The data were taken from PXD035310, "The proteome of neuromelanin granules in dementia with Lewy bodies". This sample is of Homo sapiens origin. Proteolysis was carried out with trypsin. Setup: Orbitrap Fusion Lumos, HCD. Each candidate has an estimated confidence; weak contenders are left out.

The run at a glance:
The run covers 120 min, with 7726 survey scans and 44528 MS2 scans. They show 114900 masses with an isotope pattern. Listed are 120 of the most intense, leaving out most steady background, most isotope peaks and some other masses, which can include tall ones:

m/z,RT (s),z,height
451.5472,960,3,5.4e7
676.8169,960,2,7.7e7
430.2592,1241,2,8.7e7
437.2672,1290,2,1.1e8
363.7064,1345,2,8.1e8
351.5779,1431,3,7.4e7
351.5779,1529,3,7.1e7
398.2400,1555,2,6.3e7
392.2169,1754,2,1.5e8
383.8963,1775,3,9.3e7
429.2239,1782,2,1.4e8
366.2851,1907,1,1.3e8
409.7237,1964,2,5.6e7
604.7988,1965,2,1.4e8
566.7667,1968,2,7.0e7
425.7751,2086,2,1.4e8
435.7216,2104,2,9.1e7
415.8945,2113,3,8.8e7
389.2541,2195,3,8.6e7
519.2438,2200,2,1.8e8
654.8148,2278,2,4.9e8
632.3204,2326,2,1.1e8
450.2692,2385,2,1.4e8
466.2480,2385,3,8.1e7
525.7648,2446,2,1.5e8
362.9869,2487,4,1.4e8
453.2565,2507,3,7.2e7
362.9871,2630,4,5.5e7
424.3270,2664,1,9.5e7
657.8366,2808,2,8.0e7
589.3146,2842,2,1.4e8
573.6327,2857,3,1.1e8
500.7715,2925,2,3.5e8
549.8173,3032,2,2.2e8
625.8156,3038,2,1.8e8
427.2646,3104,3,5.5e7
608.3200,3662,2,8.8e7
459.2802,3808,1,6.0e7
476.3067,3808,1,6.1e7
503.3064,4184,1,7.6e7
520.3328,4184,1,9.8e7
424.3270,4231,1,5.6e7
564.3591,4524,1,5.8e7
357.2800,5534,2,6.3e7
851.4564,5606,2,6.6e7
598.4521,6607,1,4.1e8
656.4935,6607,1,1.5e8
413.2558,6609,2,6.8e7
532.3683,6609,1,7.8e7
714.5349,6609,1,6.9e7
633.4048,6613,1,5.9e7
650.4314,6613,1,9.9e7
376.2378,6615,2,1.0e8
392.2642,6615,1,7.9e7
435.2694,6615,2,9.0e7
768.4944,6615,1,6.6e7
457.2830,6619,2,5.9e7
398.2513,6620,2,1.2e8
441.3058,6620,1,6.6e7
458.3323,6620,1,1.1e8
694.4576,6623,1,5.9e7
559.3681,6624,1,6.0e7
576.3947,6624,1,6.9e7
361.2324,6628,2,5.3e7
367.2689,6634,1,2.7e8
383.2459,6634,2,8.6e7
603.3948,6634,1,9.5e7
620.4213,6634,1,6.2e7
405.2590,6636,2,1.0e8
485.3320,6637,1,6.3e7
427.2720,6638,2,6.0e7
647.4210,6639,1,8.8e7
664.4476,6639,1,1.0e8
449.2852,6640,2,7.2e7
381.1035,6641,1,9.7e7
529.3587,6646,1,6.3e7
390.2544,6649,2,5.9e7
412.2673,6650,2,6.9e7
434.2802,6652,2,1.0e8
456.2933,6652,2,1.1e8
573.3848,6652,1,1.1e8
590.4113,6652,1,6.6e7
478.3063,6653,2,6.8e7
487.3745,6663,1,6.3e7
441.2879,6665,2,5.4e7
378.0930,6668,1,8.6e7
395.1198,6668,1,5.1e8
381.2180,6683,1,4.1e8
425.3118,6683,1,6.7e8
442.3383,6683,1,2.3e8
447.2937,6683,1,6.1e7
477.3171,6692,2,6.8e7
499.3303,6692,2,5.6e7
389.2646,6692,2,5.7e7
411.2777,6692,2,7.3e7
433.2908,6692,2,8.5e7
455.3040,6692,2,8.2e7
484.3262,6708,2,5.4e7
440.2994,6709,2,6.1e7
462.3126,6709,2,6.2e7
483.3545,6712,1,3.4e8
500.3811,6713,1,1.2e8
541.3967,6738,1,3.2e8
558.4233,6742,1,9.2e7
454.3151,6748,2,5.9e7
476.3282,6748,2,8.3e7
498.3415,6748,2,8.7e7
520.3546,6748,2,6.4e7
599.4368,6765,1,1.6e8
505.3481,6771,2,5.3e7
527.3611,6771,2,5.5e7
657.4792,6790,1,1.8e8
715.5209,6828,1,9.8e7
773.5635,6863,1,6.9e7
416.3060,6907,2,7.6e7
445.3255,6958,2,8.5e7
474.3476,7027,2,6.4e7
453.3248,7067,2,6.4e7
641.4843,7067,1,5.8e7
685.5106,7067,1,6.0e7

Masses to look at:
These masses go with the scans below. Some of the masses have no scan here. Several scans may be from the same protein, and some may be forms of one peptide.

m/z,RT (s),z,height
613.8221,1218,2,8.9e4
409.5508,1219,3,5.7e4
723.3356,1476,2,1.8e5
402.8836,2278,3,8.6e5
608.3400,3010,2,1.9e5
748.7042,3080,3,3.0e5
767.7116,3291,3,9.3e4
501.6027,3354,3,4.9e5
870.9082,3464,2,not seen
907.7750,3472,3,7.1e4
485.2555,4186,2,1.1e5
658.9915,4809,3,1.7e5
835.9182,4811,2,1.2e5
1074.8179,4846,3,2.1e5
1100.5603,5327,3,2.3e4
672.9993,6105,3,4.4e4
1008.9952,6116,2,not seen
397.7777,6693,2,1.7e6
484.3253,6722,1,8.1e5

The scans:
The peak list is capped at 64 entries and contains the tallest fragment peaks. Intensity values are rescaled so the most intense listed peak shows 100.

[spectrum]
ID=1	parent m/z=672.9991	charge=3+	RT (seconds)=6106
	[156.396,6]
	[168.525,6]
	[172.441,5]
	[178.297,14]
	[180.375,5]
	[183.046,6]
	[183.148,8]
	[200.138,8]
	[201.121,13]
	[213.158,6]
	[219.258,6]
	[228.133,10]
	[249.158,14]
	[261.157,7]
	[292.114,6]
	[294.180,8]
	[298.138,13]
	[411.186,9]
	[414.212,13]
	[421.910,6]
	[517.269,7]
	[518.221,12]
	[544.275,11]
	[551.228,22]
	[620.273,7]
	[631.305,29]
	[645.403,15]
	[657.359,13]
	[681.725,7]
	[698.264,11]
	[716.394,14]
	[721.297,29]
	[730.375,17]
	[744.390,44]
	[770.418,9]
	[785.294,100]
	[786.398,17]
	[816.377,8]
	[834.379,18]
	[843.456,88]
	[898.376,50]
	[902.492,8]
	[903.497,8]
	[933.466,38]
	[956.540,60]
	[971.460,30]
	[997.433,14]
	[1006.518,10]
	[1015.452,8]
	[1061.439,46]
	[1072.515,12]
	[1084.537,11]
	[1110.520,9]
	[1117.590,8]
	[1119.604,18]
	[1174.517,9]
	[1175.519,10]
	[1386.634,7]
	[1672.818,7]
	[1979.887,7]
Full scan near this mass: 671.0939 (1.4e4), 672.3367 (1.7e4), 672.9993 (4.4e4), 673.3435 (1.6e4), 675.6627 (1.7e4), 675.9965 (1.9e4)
Putative peptide: LPAGYEIVLYISM[Oxidation]SDSDK, probability 0.90
Protein: Protein-arginine deiminase type-2 (PADI2, Q9Y2J8)
Matched peaks: 183.15 is a(2) | 201.12 is int(IS) | 213.16 is int(IV) | 518.22 is int(PAGYE) | 551.23 is y(5) | 631.31 is b(6) | 698.26 is y(6) | 716.39 is a(7) | 721.30 is y(7)-64 | 744.39 is b(7) | 785.29 is y(7) | 834.38 is y(8)-64 | 843.46 is b(8) | 898.38 is y(8) | 956.54 is b(9) | 1061.44 is y(9) | 1110.52 is y(10)-64 | 1119.60 is b(10) | 1174.52 is y(10) | 1175.52 is y(10) 13C
Likely interfering peptide: YHLPYPEAIFEISYFK/3 at m/z 673.01, with 294.18 is y(2) | 414.21 is b(3) | 544.28 is y(4) | 657.36 is y(5) | 786.40 is y(6) | 933.47 is y(7) | 971.46 is b(8) | 1084.54 is b(9) | 1117.59 is y(9)

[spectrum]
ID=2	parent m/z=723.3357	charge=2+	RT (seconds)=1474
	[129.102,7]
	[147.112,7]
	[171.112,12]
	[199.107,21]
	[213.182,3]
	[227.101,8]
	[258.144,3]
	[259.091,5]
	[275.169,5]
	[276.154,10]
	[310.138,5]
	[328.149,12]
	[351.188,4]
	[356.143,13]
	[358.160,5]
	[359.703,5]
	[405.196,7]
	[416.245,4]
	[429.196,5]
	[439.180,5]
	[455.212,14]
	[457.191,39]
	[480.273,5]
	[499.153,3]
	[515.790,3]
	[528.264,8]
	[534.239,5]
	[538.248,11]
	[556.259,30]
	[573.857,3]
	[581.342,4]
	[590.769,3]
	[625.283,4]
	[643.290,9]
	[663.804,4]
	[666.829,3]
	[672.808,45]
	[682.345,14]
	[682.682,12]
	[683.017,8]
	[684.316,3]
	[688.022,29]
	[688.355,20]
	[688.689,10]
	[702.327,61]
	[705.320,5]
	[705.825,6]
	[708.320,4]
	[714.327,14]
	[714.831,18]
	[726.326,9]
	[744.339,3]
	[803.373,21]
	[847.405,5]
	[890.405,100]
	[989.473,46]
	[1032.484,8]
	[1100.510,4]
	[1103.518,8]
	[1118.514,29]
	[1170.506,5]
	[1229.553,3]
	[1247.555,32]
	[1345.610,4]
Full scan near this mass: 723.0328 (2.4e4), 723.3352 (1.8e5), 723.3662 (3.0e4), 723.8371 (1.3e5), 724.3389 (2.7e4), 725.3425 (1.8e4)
Putative peptide: TPEEVSTPAEEEK, probability 0.99
Protein: Ankyrin-2 (ANK2, Q01484)
Matched peaks: 129.10 is y(1)-18 | 147.11 is y(1) | 171.11 is a(2) | 199.11 is b(2) | 227.10 is int(PE) | 258.14 is y(2)-18 | 259.09 is int(EE) | 276.15 is y(2) | 310.14 is b(3)-18 | 328.15 is b(3) | 356.14 is int(PEE) | 358.16 is int(EEV) | 405.20 is y(3) | 429.20 is a(4) | 439.18 is b(4)-18 | 455.21 is int(PEEV) | 457.19 is b(4) | 528.26 is a(5) | 534.24 is y(4) | 538.25 is b(5)-18 | 556.26 is b(5) | 625.28 is b(6)-18 | 643.29 is b(6) | 663.80 is y(12)-18^2 | 672.81 is y(12)^2 | 684.32 is y(6)-18 | 702.33 is y(6) | 714.33 is precursor-18^2 | 714.83 is precursor-18^2 13C | 726.33 is b(7)-18 | 744.34 is b(7) | 803.37 is y(7) | 890.41 is y(8) | 989.47 is y(9) | 1100.51 is y(10)-18 | 1118.51 is y(10) | 1170.51 is b(11) | 1229.55 is y(11)-18 | 1247.56 is y(11)

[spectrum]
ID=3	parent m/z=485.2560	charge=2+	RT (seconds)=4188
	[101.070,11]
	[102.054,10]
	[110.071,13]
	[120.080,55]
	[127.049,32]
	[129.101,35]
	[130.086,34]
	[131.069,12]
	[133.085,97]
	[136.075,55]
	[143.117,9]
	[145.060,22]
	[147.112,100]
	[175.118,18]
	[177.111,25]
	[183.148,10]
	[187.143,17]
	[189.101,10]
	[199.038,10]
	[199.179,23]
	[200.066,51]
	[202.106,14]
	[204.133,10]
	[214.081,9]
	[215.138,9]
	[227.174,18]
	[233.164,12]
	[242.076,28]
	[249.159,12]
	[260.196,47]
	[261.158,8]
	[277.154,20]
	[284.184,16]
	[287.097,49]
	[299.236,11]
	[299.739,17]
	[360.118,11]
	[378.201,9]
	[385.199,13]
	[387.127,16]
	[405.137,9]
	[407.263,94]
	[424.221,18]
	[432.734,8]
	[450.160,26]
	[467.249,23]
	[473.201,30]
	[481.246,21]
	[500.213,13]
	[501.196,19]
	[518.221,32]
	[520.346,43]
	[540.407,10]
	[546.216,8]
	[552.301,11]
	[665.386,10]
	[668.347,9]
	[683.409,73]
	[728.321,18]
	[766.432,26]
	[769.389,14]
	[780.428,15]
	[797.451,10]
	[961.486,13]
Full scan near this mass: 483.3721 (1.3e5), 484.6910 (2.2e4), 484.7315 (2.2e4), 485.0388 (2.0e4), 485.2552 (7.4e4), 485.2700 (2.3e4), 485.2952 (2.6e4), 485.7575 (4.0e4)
Putative peptide: [Carbamidomethyl]-DNYLFLK, probability 0.85
Protein: Protein-arginine deiminase type-2 (PADI2, Q9Y2J8)
Matched peaks: 120.08 is F immonium | 129.10 is y(1)-18 | 130.09 is y(1)-17 | 136.08 is Y immonium | 145.06 is a(1) | 147.11 is y(1) | 233.16 is int(LF-28) | 249.16 is int(YL-28) | 260.20 is y(2) | 261.16 is int(LF) | 277.15 is int(YL) | 287.10 is b(2) | 407.26 is y(3) | 424.22 is int(YLF) | 450.16 is b(3) | 520.35 is y(4) | 546.22 is b(4)-17 | 683.41 is y(5) | 780.43 is y(6)-17 | 797.45 is y(6)

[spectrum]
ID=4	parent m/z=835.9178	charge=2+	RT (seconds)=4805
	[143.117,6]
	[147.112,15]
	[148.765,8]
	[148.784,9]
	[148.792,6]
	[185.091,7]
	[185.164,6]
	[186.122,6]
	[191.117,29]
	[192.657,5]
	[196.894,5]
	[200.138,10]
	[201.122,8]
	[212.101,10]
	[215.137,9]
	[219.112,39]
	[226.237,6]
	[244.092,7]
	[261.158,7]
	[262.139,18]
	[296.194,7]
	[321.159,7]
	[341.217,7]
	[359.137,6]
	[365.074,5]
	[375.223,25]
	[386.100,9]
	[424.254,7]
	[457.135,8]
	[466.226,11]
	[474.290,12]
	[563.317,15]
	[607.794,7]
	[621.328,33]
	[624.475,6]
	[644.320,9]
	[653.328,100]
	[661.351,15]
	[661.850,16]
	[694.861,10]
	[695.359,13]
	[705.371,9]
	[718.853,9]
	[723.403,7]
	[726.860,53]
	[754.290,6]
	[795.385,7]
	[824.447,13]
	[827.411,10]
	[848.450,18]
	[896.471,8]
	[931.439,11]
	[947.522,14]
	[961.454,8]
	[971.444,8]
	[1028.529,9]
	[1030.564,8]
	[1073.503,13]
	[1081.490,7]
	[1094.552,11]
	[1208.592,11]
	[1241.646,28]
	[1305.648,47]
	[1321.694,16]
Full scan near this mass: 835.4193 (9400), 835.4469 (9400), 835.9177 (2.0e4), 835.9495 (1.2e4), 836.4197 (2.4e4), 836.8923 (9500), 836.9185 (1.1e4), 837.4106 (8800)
Putative peptide: AFFPNM[Oxidation]VNM[Oxidation]IVLDK, probability 0.99
Protein: Protein-arginine deiminase type-2 (PADI2, Q9Y2J8)
Matched peaks: 147.11 is y(1) | 191.12 is a(2) | 212.10 is int(PN) | 219.11 is b(2) | 262.14 is y(2) | 359.14 is int(PNM[Oxidation]) | 375.22 is y(3) | 474.29 is y(4) | 621.33 is y(11)-64^2 | 644.32 is y(11)-18^2 | 653.33 is y(11)^2 | 694.86 is y(12)-64^2 | 695.36 is y(12)-64^2 13C | 726.86 is y(12)^2 | 848.45 is y(7) | 947.52 is y(8) | 1094.55 is y(9) | 1208.59 is y(10) | 1241.65 is y(11)-64 | 1305.65 is y(11)

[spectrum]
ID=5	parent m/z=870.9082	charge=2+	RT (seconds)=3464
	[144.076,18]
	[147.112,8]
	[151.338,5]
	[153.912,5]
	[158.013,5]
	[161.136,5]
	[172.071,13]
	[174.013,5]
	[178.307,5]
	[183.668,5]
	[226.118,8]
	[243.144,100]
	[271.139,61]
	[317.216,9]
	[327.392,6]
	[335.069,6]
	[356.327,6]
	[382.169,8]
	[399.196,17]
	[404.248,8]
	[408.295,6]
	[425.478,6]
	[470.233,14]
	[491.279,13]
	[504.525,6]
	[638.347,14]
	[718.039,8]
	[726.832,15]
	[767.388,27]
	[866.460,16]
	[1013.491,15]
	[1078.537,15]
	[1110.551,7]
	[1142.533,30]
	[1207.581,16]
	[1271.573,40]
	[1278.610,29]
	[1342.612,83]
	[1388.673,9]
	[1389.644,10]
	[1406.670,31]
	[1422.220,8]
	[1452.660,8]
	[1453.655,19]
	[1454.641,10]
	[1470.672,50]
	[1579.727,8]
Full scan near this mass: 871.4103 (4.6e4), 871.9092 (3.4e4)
Putative peptide: [Carbamidomethyl]-NVQAEEM[Oxidation]VEFSSGLK, probability 0.85
Protein: ATP synthase F(1) complex subunit alpha, mitochondrial (ATP5F1A, P25705)
Matched peaks: 144.08 is a(1) | 147.11 is y(1) | 172.07 is b(1) | 243.14 is a(2) | 271.14 is b(2) | 317.22 is y(3) | 382.17 is b(3)-17 | 399.20 is b(3) | 404.25 is y(4) | 470.23 is b(4) | 491.28 is y(5) | 638.35 is y(6) | 726.83 is y(13)-18^2 | 767.39 is y(7) | 866.46 is y(8) | 1013.49 is y(9) | 1078.54 is y(10)-64 | 1142.53 is y(10) | 1207.58 is y(11)-64 | 1271.57 is y(11) | 1278.61 is y(12)-64 | 1342.61 is y(12) | 1406.67 is y(13)-64 | 1452.66 is y(13)-18 | 1453.66 is y(13)-17 | 1470.67 is y(13)

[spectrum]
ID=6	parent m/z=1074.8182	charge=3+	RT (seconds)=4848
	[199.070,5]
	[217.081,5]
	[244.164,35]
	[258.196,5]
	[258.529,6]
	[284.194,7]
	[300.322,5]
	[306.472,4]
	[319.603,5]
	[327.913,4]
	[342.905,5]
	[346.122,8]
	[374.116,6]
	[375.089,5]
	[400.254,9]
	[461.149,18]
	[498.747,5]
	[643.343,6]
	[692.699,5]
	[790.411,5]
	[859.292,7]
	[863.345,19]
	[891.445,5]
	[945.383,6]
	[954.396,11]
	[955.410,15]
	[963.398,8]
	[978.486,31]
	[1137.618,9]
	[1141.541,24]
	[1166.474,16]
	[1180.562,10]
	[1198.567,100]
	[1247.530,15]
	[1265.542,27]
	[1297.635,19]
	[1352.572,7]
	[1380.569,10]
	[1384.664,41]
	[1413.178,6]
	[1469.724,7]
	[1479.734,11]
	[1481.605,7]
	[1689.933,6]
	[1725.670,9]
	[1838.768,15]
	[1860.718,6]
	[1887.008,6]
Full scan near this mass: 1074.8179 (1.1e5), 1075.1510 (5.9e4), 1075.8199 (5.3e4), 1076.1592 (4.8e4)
Putative peptide: ESETC[Carbamidomethyl]DHPPIVSEEDISVGYSTFQDGVPK, probability 0.99
Protein: Ankyrin-2 (ANK2, Q01484)
Matched peaks: 199.07 is b(2)-18 | 217.08 is b(2) | 244.16 is y(2) | 346.12 is b(3) | 374.12 is int(EED) | 400.25 is y(4) | 461.15 is int(SEED) | 643.34 is y(6) | 790.41 is y(7) | 859.29 is b(7) | 863.35 is b(15)^2 | 891.45 is y(8) | 954.40 is b(17)-18^2 | 963.40 is b(17)^2 | 978.49 is y(9) | 1141.54 is y(10) | 1166.47 is b(10) | 1180.56 is y(11)-18 | 1198.57 is y(11) | 1247.53 is b(11)-18 | 1265.54 is b(11) | 1297.64 is y(12) | 1352.57 is b(12) | 1384.66 is y(13) | 1479.73 is y(14)-18 | 1481.61 is b(13) | 1725.67 is b(15) | 1838.77 is b(16)

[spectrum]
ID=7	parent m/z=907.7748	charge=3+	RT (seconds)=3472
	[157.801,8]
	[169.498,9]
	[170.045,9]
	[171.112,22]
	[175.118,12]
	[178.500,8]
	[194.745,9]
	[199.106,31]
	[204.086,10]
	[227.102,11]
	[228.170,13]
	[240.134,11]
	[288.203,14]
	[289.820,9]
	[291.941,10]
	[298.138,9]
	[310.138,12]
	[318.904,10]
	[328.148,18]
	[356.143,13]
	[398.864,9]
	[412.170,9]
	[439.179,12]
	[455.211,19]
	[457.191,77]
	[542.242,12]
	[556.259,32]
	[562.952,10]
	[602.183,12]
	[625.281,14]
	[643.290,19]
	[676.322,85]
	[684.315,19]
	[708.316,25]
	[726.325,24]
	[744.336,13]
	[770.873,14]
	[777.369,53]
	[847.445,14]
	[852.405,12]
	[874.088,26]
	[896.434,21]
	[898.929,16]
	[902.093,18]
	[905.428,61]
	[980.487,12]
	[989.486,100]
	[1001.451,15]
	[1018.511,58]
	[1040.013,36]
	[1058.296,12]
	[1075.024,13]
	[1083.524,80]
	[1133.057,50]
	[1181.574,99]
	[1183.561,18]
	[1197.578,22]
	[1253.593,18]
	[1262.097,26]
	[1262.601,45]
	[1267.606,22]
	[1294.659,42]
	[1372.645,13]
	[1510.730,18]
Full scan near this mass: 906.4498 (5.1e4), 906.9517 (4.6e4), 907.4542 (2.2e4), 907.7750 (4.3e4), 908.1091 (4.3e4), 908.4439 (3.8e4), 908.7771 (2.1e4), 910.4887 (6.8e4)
Against scan 2, this peptide measures about 1275.65 Da heavier. Recurring here: scan 2's b(2), b(3), b(4), b(5), b(6) and b(7).
Putative peptide: TPEEVSTPAEEEKLYLQTPTSSER, probability 0.99
Protein: Ankyrin-2 (ANK2, Q01484)
Matched peaks: 171.11 is a(2) | 175.12 is y(1) | 199.11 is b(2) | 227.10 is int(PE) | 298.14 is int(PAE) | 310.14 is b(3)-18 | 328.15 is b(3) | 356.14 is int(PEE) | 439.18 is b(4)-18 | 455.21 is int(PEEV) | 457.19 is b(4) | 542.24 is int(PEEVS) | 556.26 is b(5) | 625.28 is b(6)-18 | 643.29 is b(6) | 676.32 is y(6) | 684.32 is int(PAEEEK) | 726.33 is b(7)-18 | 744.34 is b(7) | 770.87 is b(14)^2 | 777.37 is y(7) | 852.41 is b(15)^2 | 874.09 is y(23)^3 | 896.43 is y(15)-18^2 | 902.09 is precursor-17^3 | 905.43 is y(8) | 980.49 is y(17)-18^2 | 989.49 is y(17)^2 | 1018.51 is y(9) | 1040.01 is y(18)^2 | 1083.52 is y(19)^2 | 1133.06 is y(20)^2 | 1181.57 is y(10) | 1197.58 is y(21)^2 | 1253.59 is y(22)-17^2 | 1262.10 is y(22)^2 | 1262.60 is y(22)^2 13C | 1294.66 is y(11)

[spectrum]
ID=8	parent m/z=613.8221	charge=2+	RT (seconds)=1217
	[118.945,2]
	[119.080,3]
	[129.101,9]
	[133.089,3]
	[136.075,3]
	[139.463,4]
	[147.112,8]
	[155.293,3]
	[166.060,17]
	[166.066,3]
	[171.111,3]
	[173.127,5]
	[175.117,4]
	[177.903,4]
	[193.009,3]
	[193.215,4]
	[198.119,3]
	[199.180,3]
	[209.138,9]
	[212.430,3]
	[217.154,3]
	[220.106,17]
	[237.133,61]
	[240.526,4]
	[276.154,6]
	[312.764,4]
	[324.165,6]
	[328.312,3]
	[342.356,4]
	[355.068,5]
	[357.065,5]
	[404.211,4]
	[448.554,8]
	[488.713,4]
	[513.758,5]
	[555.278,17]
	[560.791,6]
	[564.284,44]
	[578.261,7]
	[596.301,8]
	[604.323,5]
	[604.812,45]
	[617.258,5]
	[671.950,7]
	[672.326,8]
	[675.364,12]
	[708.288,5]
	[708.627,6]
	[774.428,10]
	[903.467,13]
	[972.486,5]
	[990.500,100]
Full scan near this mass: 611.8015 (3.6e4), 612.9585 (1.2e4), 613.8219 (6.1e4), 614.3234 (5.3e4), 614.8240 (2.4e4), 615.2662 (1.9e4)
Putative peptide: VHSEVASLQEK, probability 0.99
Protein: Acyl-coenzyme A thioesterase 9, mitochondrial (ACOT9, Q9Y305)
Matched peaks: 129.10 is y(1)-18 | 147.11 is y(1) | 171.11 is int(VA) | 209.14 is a(2) | 237.13 is b(2) | 276.15 is y(2) | 324.17 is b(3) | 404.21 is y(3) | 555.28 is y(10)-18^2 | 564.28 is y(10)^2 | 604.32 is y(5) | 604.81 is precursor-18^2 | 675.36 is y(6) | 774.43 is y(7) | 903.47 is y(8) | 972.49 is y(9)-18 | 990.50 is y(9)

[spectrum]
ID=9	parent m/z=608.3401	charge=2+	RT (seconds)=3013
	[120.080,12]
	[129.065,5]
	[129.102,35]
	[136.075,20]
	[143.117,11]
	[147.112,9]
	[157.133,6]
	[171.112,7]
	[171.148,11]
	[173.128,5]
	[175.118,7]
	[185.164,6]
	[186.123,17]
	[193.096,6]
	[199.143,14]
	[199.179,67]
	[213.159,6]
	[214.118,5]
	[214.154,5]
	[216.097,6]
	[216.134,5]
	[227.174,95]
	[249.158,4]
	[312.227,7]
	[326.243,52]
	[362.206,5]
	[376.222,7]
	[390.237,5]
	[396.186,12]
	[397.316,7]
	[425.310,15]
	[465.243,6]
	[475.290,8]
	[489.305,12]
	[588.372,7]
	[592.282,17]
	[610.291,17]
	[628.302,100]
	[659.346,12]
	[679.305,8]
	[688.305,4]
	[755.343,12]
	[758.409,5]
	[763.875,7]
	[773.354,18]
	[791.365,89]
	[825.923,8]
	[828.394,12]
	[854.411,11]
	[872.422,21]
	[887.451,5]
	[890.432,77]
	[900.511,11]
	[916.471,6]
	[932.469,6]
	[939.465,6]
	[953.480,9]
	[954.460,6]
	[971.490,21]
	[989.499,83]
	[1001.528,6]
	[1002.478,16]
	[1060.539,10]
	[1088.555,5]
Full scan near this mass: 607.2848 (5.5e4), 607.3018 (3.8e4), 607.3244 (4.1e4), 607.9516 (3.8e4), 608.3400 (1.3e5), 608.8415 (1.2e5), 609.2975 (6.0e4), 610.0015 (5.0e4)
Putative peptide: [Carbamidomethyl]-ALWEALLNTK, probability 0.40
Protein: Sec1 family domain-containing protein 2 (SCFD2, Q8WU76), if the peptide is right
Matched peaks: 129.07 is b(1) | 129.10 is y(1)-18 | 147.11 is y(1) | 214.15 is a(2) | 362.21 is y(3) | 475.29 is y(4) | 588.37 is y(5) | 610.29 is b(5)-18 | 628.30 is b(5)

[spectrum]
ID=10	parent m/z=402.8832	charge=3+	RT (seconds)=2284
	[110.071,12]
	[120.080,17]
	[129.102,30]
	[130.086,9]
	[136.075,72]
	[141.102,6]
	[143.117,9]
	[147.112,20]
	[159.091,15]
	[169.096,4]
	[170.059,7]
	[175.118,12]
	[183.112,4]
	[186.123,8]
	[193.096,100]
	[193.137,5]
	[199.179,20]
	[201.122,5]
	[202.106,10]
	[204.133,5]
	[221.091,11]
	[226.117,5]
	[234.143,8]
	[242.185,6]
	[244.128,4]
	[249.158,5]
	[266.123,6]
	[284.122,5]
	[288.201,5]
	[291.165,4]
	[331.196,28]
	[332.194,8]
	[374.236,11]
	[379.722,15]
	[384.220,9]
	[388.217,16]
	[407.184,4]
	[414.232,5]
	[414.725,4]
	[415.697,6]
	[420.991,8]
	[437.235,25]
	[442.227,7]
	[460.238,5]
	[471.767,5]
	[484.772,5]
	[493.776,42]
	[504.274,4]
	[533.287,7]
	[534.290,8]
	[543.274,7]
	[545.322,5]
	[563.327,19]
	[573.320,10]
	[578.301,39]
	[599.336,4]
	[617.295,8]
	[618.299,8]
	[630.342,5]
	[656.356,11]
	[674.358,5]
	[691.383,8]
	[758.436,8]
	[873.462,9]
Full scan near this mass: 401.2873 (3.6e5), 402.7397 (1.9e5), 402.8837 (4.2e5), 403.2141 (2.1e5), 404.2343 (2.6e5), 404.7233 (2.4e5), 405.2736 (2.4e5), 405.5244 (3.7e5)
Putative peptide: GYLDK[Carbamidomethyl]LEPSK, probability 0.75
Protein: ATP synthase F(1) complex subunit alpha, mitochondrial (ATP5F1A, P25705), if the peptide is right
Matched peaks: 129.10 is y(1)-18 | 130.09 is y(1)-17 | 136.08 is Y immonium | 147.11 is y(1) | 193.10 is a(2) | 221.09 is b(2) | 234.14 is y(2) | 331.20 is y(3) | 379.72 is y(6)^2 | 414.23 is int(LDK[Carbamidomethyl]) | 437.24 is y(7)^2 | 442.23 is y(4)-18 | 460.24 is y(4) | 484.77 is y(8)-18^2 | 493.78 is y(8)^2 | 543.27 is int(DK[Carbamidomethyl]LE) | 573.32 is y(5) | 617.30 is b(5)-17 | 758.44 is y(6) | 873.46 is y(7)

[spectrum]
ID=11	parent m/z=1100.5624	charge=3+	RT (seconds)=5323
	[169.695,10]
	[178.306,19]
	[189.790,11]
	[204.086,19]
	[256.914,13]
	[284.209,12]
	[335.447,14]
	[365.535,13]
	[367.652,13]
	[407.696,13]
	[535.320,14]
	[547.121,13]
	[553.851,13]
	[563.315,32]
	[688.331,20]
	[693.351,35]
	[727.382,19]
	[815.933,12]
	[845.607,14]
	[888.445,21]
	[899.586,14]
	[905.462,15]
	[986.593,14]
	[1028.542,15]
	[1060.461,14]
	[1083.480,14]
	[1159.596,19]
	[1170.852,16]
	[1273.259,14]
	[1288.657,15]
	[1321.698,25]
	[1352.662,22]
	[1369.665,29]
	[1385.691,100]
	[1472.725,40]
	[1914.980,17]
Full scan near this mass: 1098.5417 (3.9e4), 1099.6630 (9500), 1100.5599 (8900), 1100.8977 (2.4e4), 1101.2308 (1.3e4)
Putative peptide: [Carbamidomethyl]-KYTLPPGVDPTQVSSSLSPEGTLTVEAPM[Oxidation]PK, probability 0.30
Protein: Heat shock protein beta-1 (HSPB1, P04792), if the peptide is right
Matched peaks: 535.32 is a(4) | 563.32 is b(4) | 688.33 is y(6) | 693.35 is y(13)^2 | 727.38 is b(13)^2 | 888.45 is y(8) | 905.46 is b(17)-18^2 | 1028.54 is b(9) | 1159.60 is y(11) | 1288.66 is y(12) | 1321.70 is y(13)-64 | 1385.69 is y(13) | 1472.73 is y(14) | 1914.98 is b(18)

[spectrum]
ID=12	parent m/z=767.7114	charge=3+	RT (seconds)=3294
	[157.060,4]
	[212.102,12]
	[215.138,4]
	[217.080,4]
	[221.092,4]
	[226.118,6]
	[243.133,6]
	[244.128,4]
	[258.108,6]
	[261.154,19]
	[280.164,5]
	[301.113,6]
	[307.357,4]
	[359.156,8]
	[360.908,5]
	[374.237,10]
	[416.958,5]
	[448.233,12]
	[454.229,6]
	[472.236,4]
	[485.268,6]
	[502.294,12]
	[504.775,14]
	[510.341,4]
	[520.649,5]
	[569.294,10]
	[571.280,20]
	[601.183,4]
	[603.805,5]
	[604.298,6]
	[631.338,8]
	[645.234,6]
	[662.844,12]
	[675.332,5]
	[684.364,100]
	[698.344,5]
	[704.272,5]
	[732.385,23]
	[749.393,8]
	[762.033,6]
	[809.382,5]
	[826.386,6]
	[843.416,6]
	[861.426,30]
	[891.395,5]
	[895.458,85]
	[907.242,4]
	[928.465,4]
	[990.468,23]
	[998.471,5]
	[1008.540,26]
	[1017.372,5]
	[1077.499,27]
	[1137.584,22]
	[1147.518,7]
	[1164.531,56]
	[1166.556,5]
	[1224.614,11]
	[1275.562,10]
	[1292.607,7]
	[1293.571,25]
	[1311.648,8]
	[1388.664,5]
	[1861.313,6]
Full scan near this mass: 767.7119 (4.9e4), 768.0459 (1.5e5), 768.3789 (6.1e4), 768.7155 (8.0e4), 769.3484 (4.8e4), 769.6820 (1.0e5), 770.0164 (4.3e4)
Putative peptide: [Carbamidomethyl]-IREDLPNLESSEETEQINK, probability 0.65
Protein: Vacuolar protein sorting-associated protein 35 (VPS35, Q96QK1), if the peptide is right
Matched peaks: 212.10 is int(PN) | 215.14 is int(LE-28) | 217.08 is int(ES) | 243.13 is int(LE) | 244.13 is y(2)-17 | 258.11 is int(EQ) | 261.15 is y(2) | 359.16 is int(TEQ) | 374.24 is y(3) | 448.23 is b(7)^2 | 454.23 is int(PNLE) | 472.24 is int(TEQI) | 485.27 is y(4)-17 | 502.29 is y(4) | 504.78 is b(8)^2 | 569.29 is b(9)^2 | 571.28 is b(4) | 603.81 is b(10)-18^2 | 604.30 is b(10)-17^2 | 631.34 is y(5) | 684.36 is b(5) | 732.39 is y(6) | 762.03 is precursor-17^3 | 809.38 is y(14)^2 | 843.42 is y(7)-18 | 861.43 is y(7) | 895.46 is b(7) | 990.47 is y(8) | 1008.54 is b(8) | 1077.50 is y(9) | 1137.58 is b(9) | 1164.53 is y(10) | 1224.61 is b(10) | 1275.56 is y(11)-18 | 1293.57 is y(11) | 1311.65 is b(11)

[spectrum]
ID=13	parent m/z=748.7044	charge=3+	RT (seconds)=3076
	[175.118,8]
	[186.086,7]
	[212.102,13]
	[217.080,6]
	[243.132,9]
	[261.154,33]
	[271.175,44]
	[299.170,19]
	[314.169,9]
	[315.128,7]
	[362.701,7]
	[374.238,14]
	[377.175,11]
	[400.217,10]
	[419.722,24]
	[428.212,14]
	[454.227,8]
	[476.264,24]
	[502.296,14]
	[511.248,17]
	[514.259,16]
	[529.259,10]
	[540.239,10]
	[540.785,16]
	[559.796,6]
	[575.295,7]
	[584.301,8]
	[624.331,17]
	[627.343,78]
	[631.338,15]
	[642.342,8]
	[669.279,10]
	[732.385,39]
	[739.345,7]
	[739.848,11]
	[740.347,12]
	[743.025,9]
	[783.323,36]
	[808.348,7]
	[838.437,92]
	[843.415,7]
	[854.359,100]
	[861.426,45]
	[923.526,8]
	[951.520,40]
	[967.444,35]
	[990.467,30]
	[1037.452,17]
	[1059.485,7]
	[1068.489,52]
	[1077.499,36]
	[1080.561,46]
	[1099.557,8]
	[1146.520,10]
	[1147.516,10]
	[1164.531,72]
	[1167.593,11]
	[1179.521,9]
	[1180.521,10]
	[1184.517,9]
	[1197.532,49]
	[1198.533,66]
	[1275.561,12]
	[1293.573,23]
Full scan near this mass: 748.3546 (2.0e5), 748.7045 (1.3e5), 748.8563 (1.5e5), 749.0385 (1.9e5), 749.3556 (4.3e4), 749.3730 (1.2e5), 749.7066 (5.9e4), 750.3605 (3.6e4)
Putative peptide: IREDLPNLESSEETEQINK, probability 0.99
Protein: Vacuolar protein sorting-associated protein 35 (VPS35, Q96QK1)
Matched peaks: 212.10 is int(PN) | 217.08 is int(ES) | 243.13 is int(LE) | 261.15 is y(2) | 362.70 is b(6)^2 | 374.24 is y(3) | 419.72 is b(7)^2 | 454.23 is int(PNLE) | 476.26 is b(8)^2 | 502.30 is y(4) | 514.26 is b(4) | 540.79 is b(9)^2 | 575.30 is b(10)-18^2 | 584.30 is b(10)^2 | 627.34 is b(5) | 631.34 is y(5) | 732.39 is y(6) | 743.03 is precursor-17^3 | 838.44 is b(7) | 843.42 is y(7)-18 | 861.43 is y(7) | 923.53 is a(8) | 951.52 is b(8) | 990.47 is y(8) | 1059.49 is y(9)-18 | 1077.50 is y(9) | 1080.56 is b(9) | 1146.52 is y(10)-18 | 1147.52 is y(10)-18 13C | 1164.53 is y(10) | 1167.59 is b(10) | 1275.56 is y(11)-18 | 1293.57 is y(11)
Likely interfering peptide: AELFTQSC[Carbamidomethyl]ADLDK/2 at m/z 749.35, with 314.17 is b(3) | 808.35 is y(7) | 1037.45 is y(9) | 1184.52 is y(10)

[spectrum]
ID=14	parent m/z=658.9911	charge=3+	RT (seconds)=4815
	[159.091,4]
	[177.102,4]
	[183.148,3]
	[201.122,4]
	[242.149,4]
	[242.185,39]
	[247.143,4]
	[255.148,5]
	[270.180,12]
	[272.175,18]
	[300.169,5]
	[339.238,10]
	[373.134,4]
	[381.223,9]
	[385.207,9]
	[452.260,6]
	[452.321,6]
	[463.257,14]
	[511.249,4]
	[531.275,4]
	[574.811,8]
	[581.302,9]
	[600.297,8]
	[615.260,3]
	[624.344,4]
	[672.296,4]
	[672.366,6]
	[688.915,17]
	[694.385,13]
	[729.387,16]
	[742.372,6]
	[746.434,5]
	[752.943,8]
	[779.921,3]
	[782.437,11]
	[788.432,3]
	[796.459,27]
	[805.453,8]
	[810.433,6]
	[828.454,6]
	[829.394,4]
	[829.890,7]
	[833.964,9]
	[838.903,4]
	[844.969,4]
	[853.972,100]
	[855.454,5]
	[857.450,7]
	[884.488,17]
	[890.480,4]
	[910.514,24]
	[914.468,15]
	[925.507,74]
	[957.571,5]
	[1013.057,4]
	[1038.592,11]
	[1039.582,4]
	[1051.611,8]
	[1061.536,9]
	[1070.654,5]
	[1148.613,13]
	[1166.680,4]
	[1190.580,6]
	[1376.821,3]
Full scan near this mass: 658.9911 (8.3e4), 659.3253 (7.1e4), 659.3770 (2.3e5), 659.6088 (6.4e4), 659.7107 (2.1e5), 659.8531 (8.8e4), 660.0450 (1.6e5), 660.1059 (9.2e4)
Putative peptide: WIQDEIEFGYIEAPHK, probability 0.99
Protein: Protein-arginine deiminase type-2 (PADI2, Q9Y2J8)
Matched peaks: 159.09 is W immonium | 272.18 is a(2) | 300.17 is b(2) | 381.22 is y(3) | 452.26 is y(4) | 531.28 is y(9)^2 | 581.30 is y(5) | 672.30 is b(5) | 694.39 is y(6) | 829.39 is y(14)-18^2 | 829.89 is y(14)-17^2 | 857.45 is y(7) | 914.47 is y(8) | 1061.54 is y(9) | 1190.58 is y(10)

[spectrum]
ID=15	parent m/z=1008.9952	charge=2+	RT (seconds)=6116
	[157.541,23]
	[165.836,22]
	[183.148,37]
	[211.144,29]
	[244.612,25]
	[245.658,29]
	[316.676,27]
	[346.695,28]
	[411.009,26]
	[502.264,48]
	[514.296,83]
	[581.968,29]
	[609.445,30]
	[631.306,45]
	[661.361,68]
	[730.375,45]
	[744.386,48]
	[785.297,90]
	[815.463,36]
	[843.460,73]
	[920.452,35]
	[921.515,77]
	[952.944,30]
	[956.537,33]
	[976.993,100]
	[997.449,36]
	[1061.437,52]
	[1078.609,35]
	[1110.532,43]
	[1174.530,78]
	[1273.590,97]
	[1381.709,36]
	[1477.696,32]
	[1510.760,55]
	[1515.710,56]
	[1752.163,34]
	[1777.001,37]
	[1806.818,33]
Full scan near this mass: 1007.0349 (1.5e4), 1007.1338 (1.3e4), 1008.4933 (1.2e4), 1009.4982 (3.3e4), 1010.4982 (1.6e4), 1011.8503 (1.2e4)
The same neutral mass as scan 1, in a different charge state and at about the same time. Recurring here: that scan's b(6), b(7), b(8), b(9), y(7), y(9) and y(10).
Putative peptide: LPAGYEIVLYISM[Oxidation]SDSDK, probability 0.90
Protein: Protein-arginine deiminase type-2 (PADI2, Q9Y2J8)
Matched peaks: 183.15 is a(2) | 211.14 is b(2) | 502.26 is b(5) | 631.31 is b(6) | 744.39 is b(7) | 785.30 is y(7) | 815.46 is a(8) | 843.46 is b(8) | 956.54 is b(9) | 976.99 is precursor-64^2 | 997.45 is y(9)-64 | 1061.44 is y(9) | 1110.53 is y(10)-64 | 1174.53 is y(10) | 1273.59 is y(11) | 1515.71 is y(13) | 1806.82 is y(16)

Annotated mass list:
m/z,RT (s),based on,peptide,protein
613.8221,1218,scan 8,VHSEVASLQEK,ACOT9
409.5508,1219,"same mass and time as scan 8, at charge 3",VHSEVASLQEK,ACOT9
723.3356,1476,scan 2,TPEEVSTPAEEEK,ANK2
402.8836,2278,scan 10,GYLDK[Carbamidomethyl]LEPSK (uncertain),"ATP5F1A, if the peptide is right"
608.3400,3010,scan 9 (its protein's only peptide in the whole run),[Carbamidomethyl]-ALWEALLNTK (only a guess),"SCFD2, if the peptide is right (rests on one peptide)"
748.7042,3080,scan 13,IREDLPNLESSEETEQINK,VPS35
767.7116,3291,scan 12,[Carbamidomethyl]-IREDLPNLESSEETEQINK (uncertain),"VPS35, if the peptide is right"
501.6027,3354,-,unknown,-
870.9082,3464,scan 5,[Carbamidomethyl]-NVQAEEM[Oxidation]VEFSSGLK,ATP5F1A
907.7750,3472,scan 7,TPEEVSTPAEEEKLYLQTPTSSER,ANK2
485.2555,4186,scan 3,[Carbamidomethyl]-DNYLFLK,PADI2
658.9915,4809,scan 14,WIQDEIEFGYIEAPHK,PADI2
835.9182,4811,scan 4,AFFPNM[Oxidation]VNM[Oxidation]IVLDK,PADI2
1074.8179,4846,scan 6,ESETC[Carbamidomethyl]DHPPIVSEEDISVGYSTFQDGVPK,ANK2
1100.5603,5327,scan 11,[Carbamidomethyl]-KYTLPPGVDPTQVSSSLSPEGTLTVEAPM[Oxidation]PK (only a guess),"HSPB1, if the peptide is right"
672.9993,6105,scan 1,LPAGYEIVLYISM[Oxidation]SDSDK,PADI2
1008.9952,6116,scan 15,LPAGYEIVLYISM[Oxidation]SDSDK,PADI2
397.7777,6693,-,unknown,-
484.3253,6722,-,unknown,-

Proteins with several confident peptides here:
- Scans 1, 3, 4, 14 and 15: 4 peptides of Protein-arginine deiminase type-2 (PADI2, Q9Y2J8). These scans cover residues 194-211, 316-322, 348-363 and 583-596 of its 665 residues.
- Scans 2, 6 and 7: 3 peptides of Ankyrin-2 (ANK2, Q01484). These scans cover residues 3702-3730 and 3797-3820 of its 3957 residues.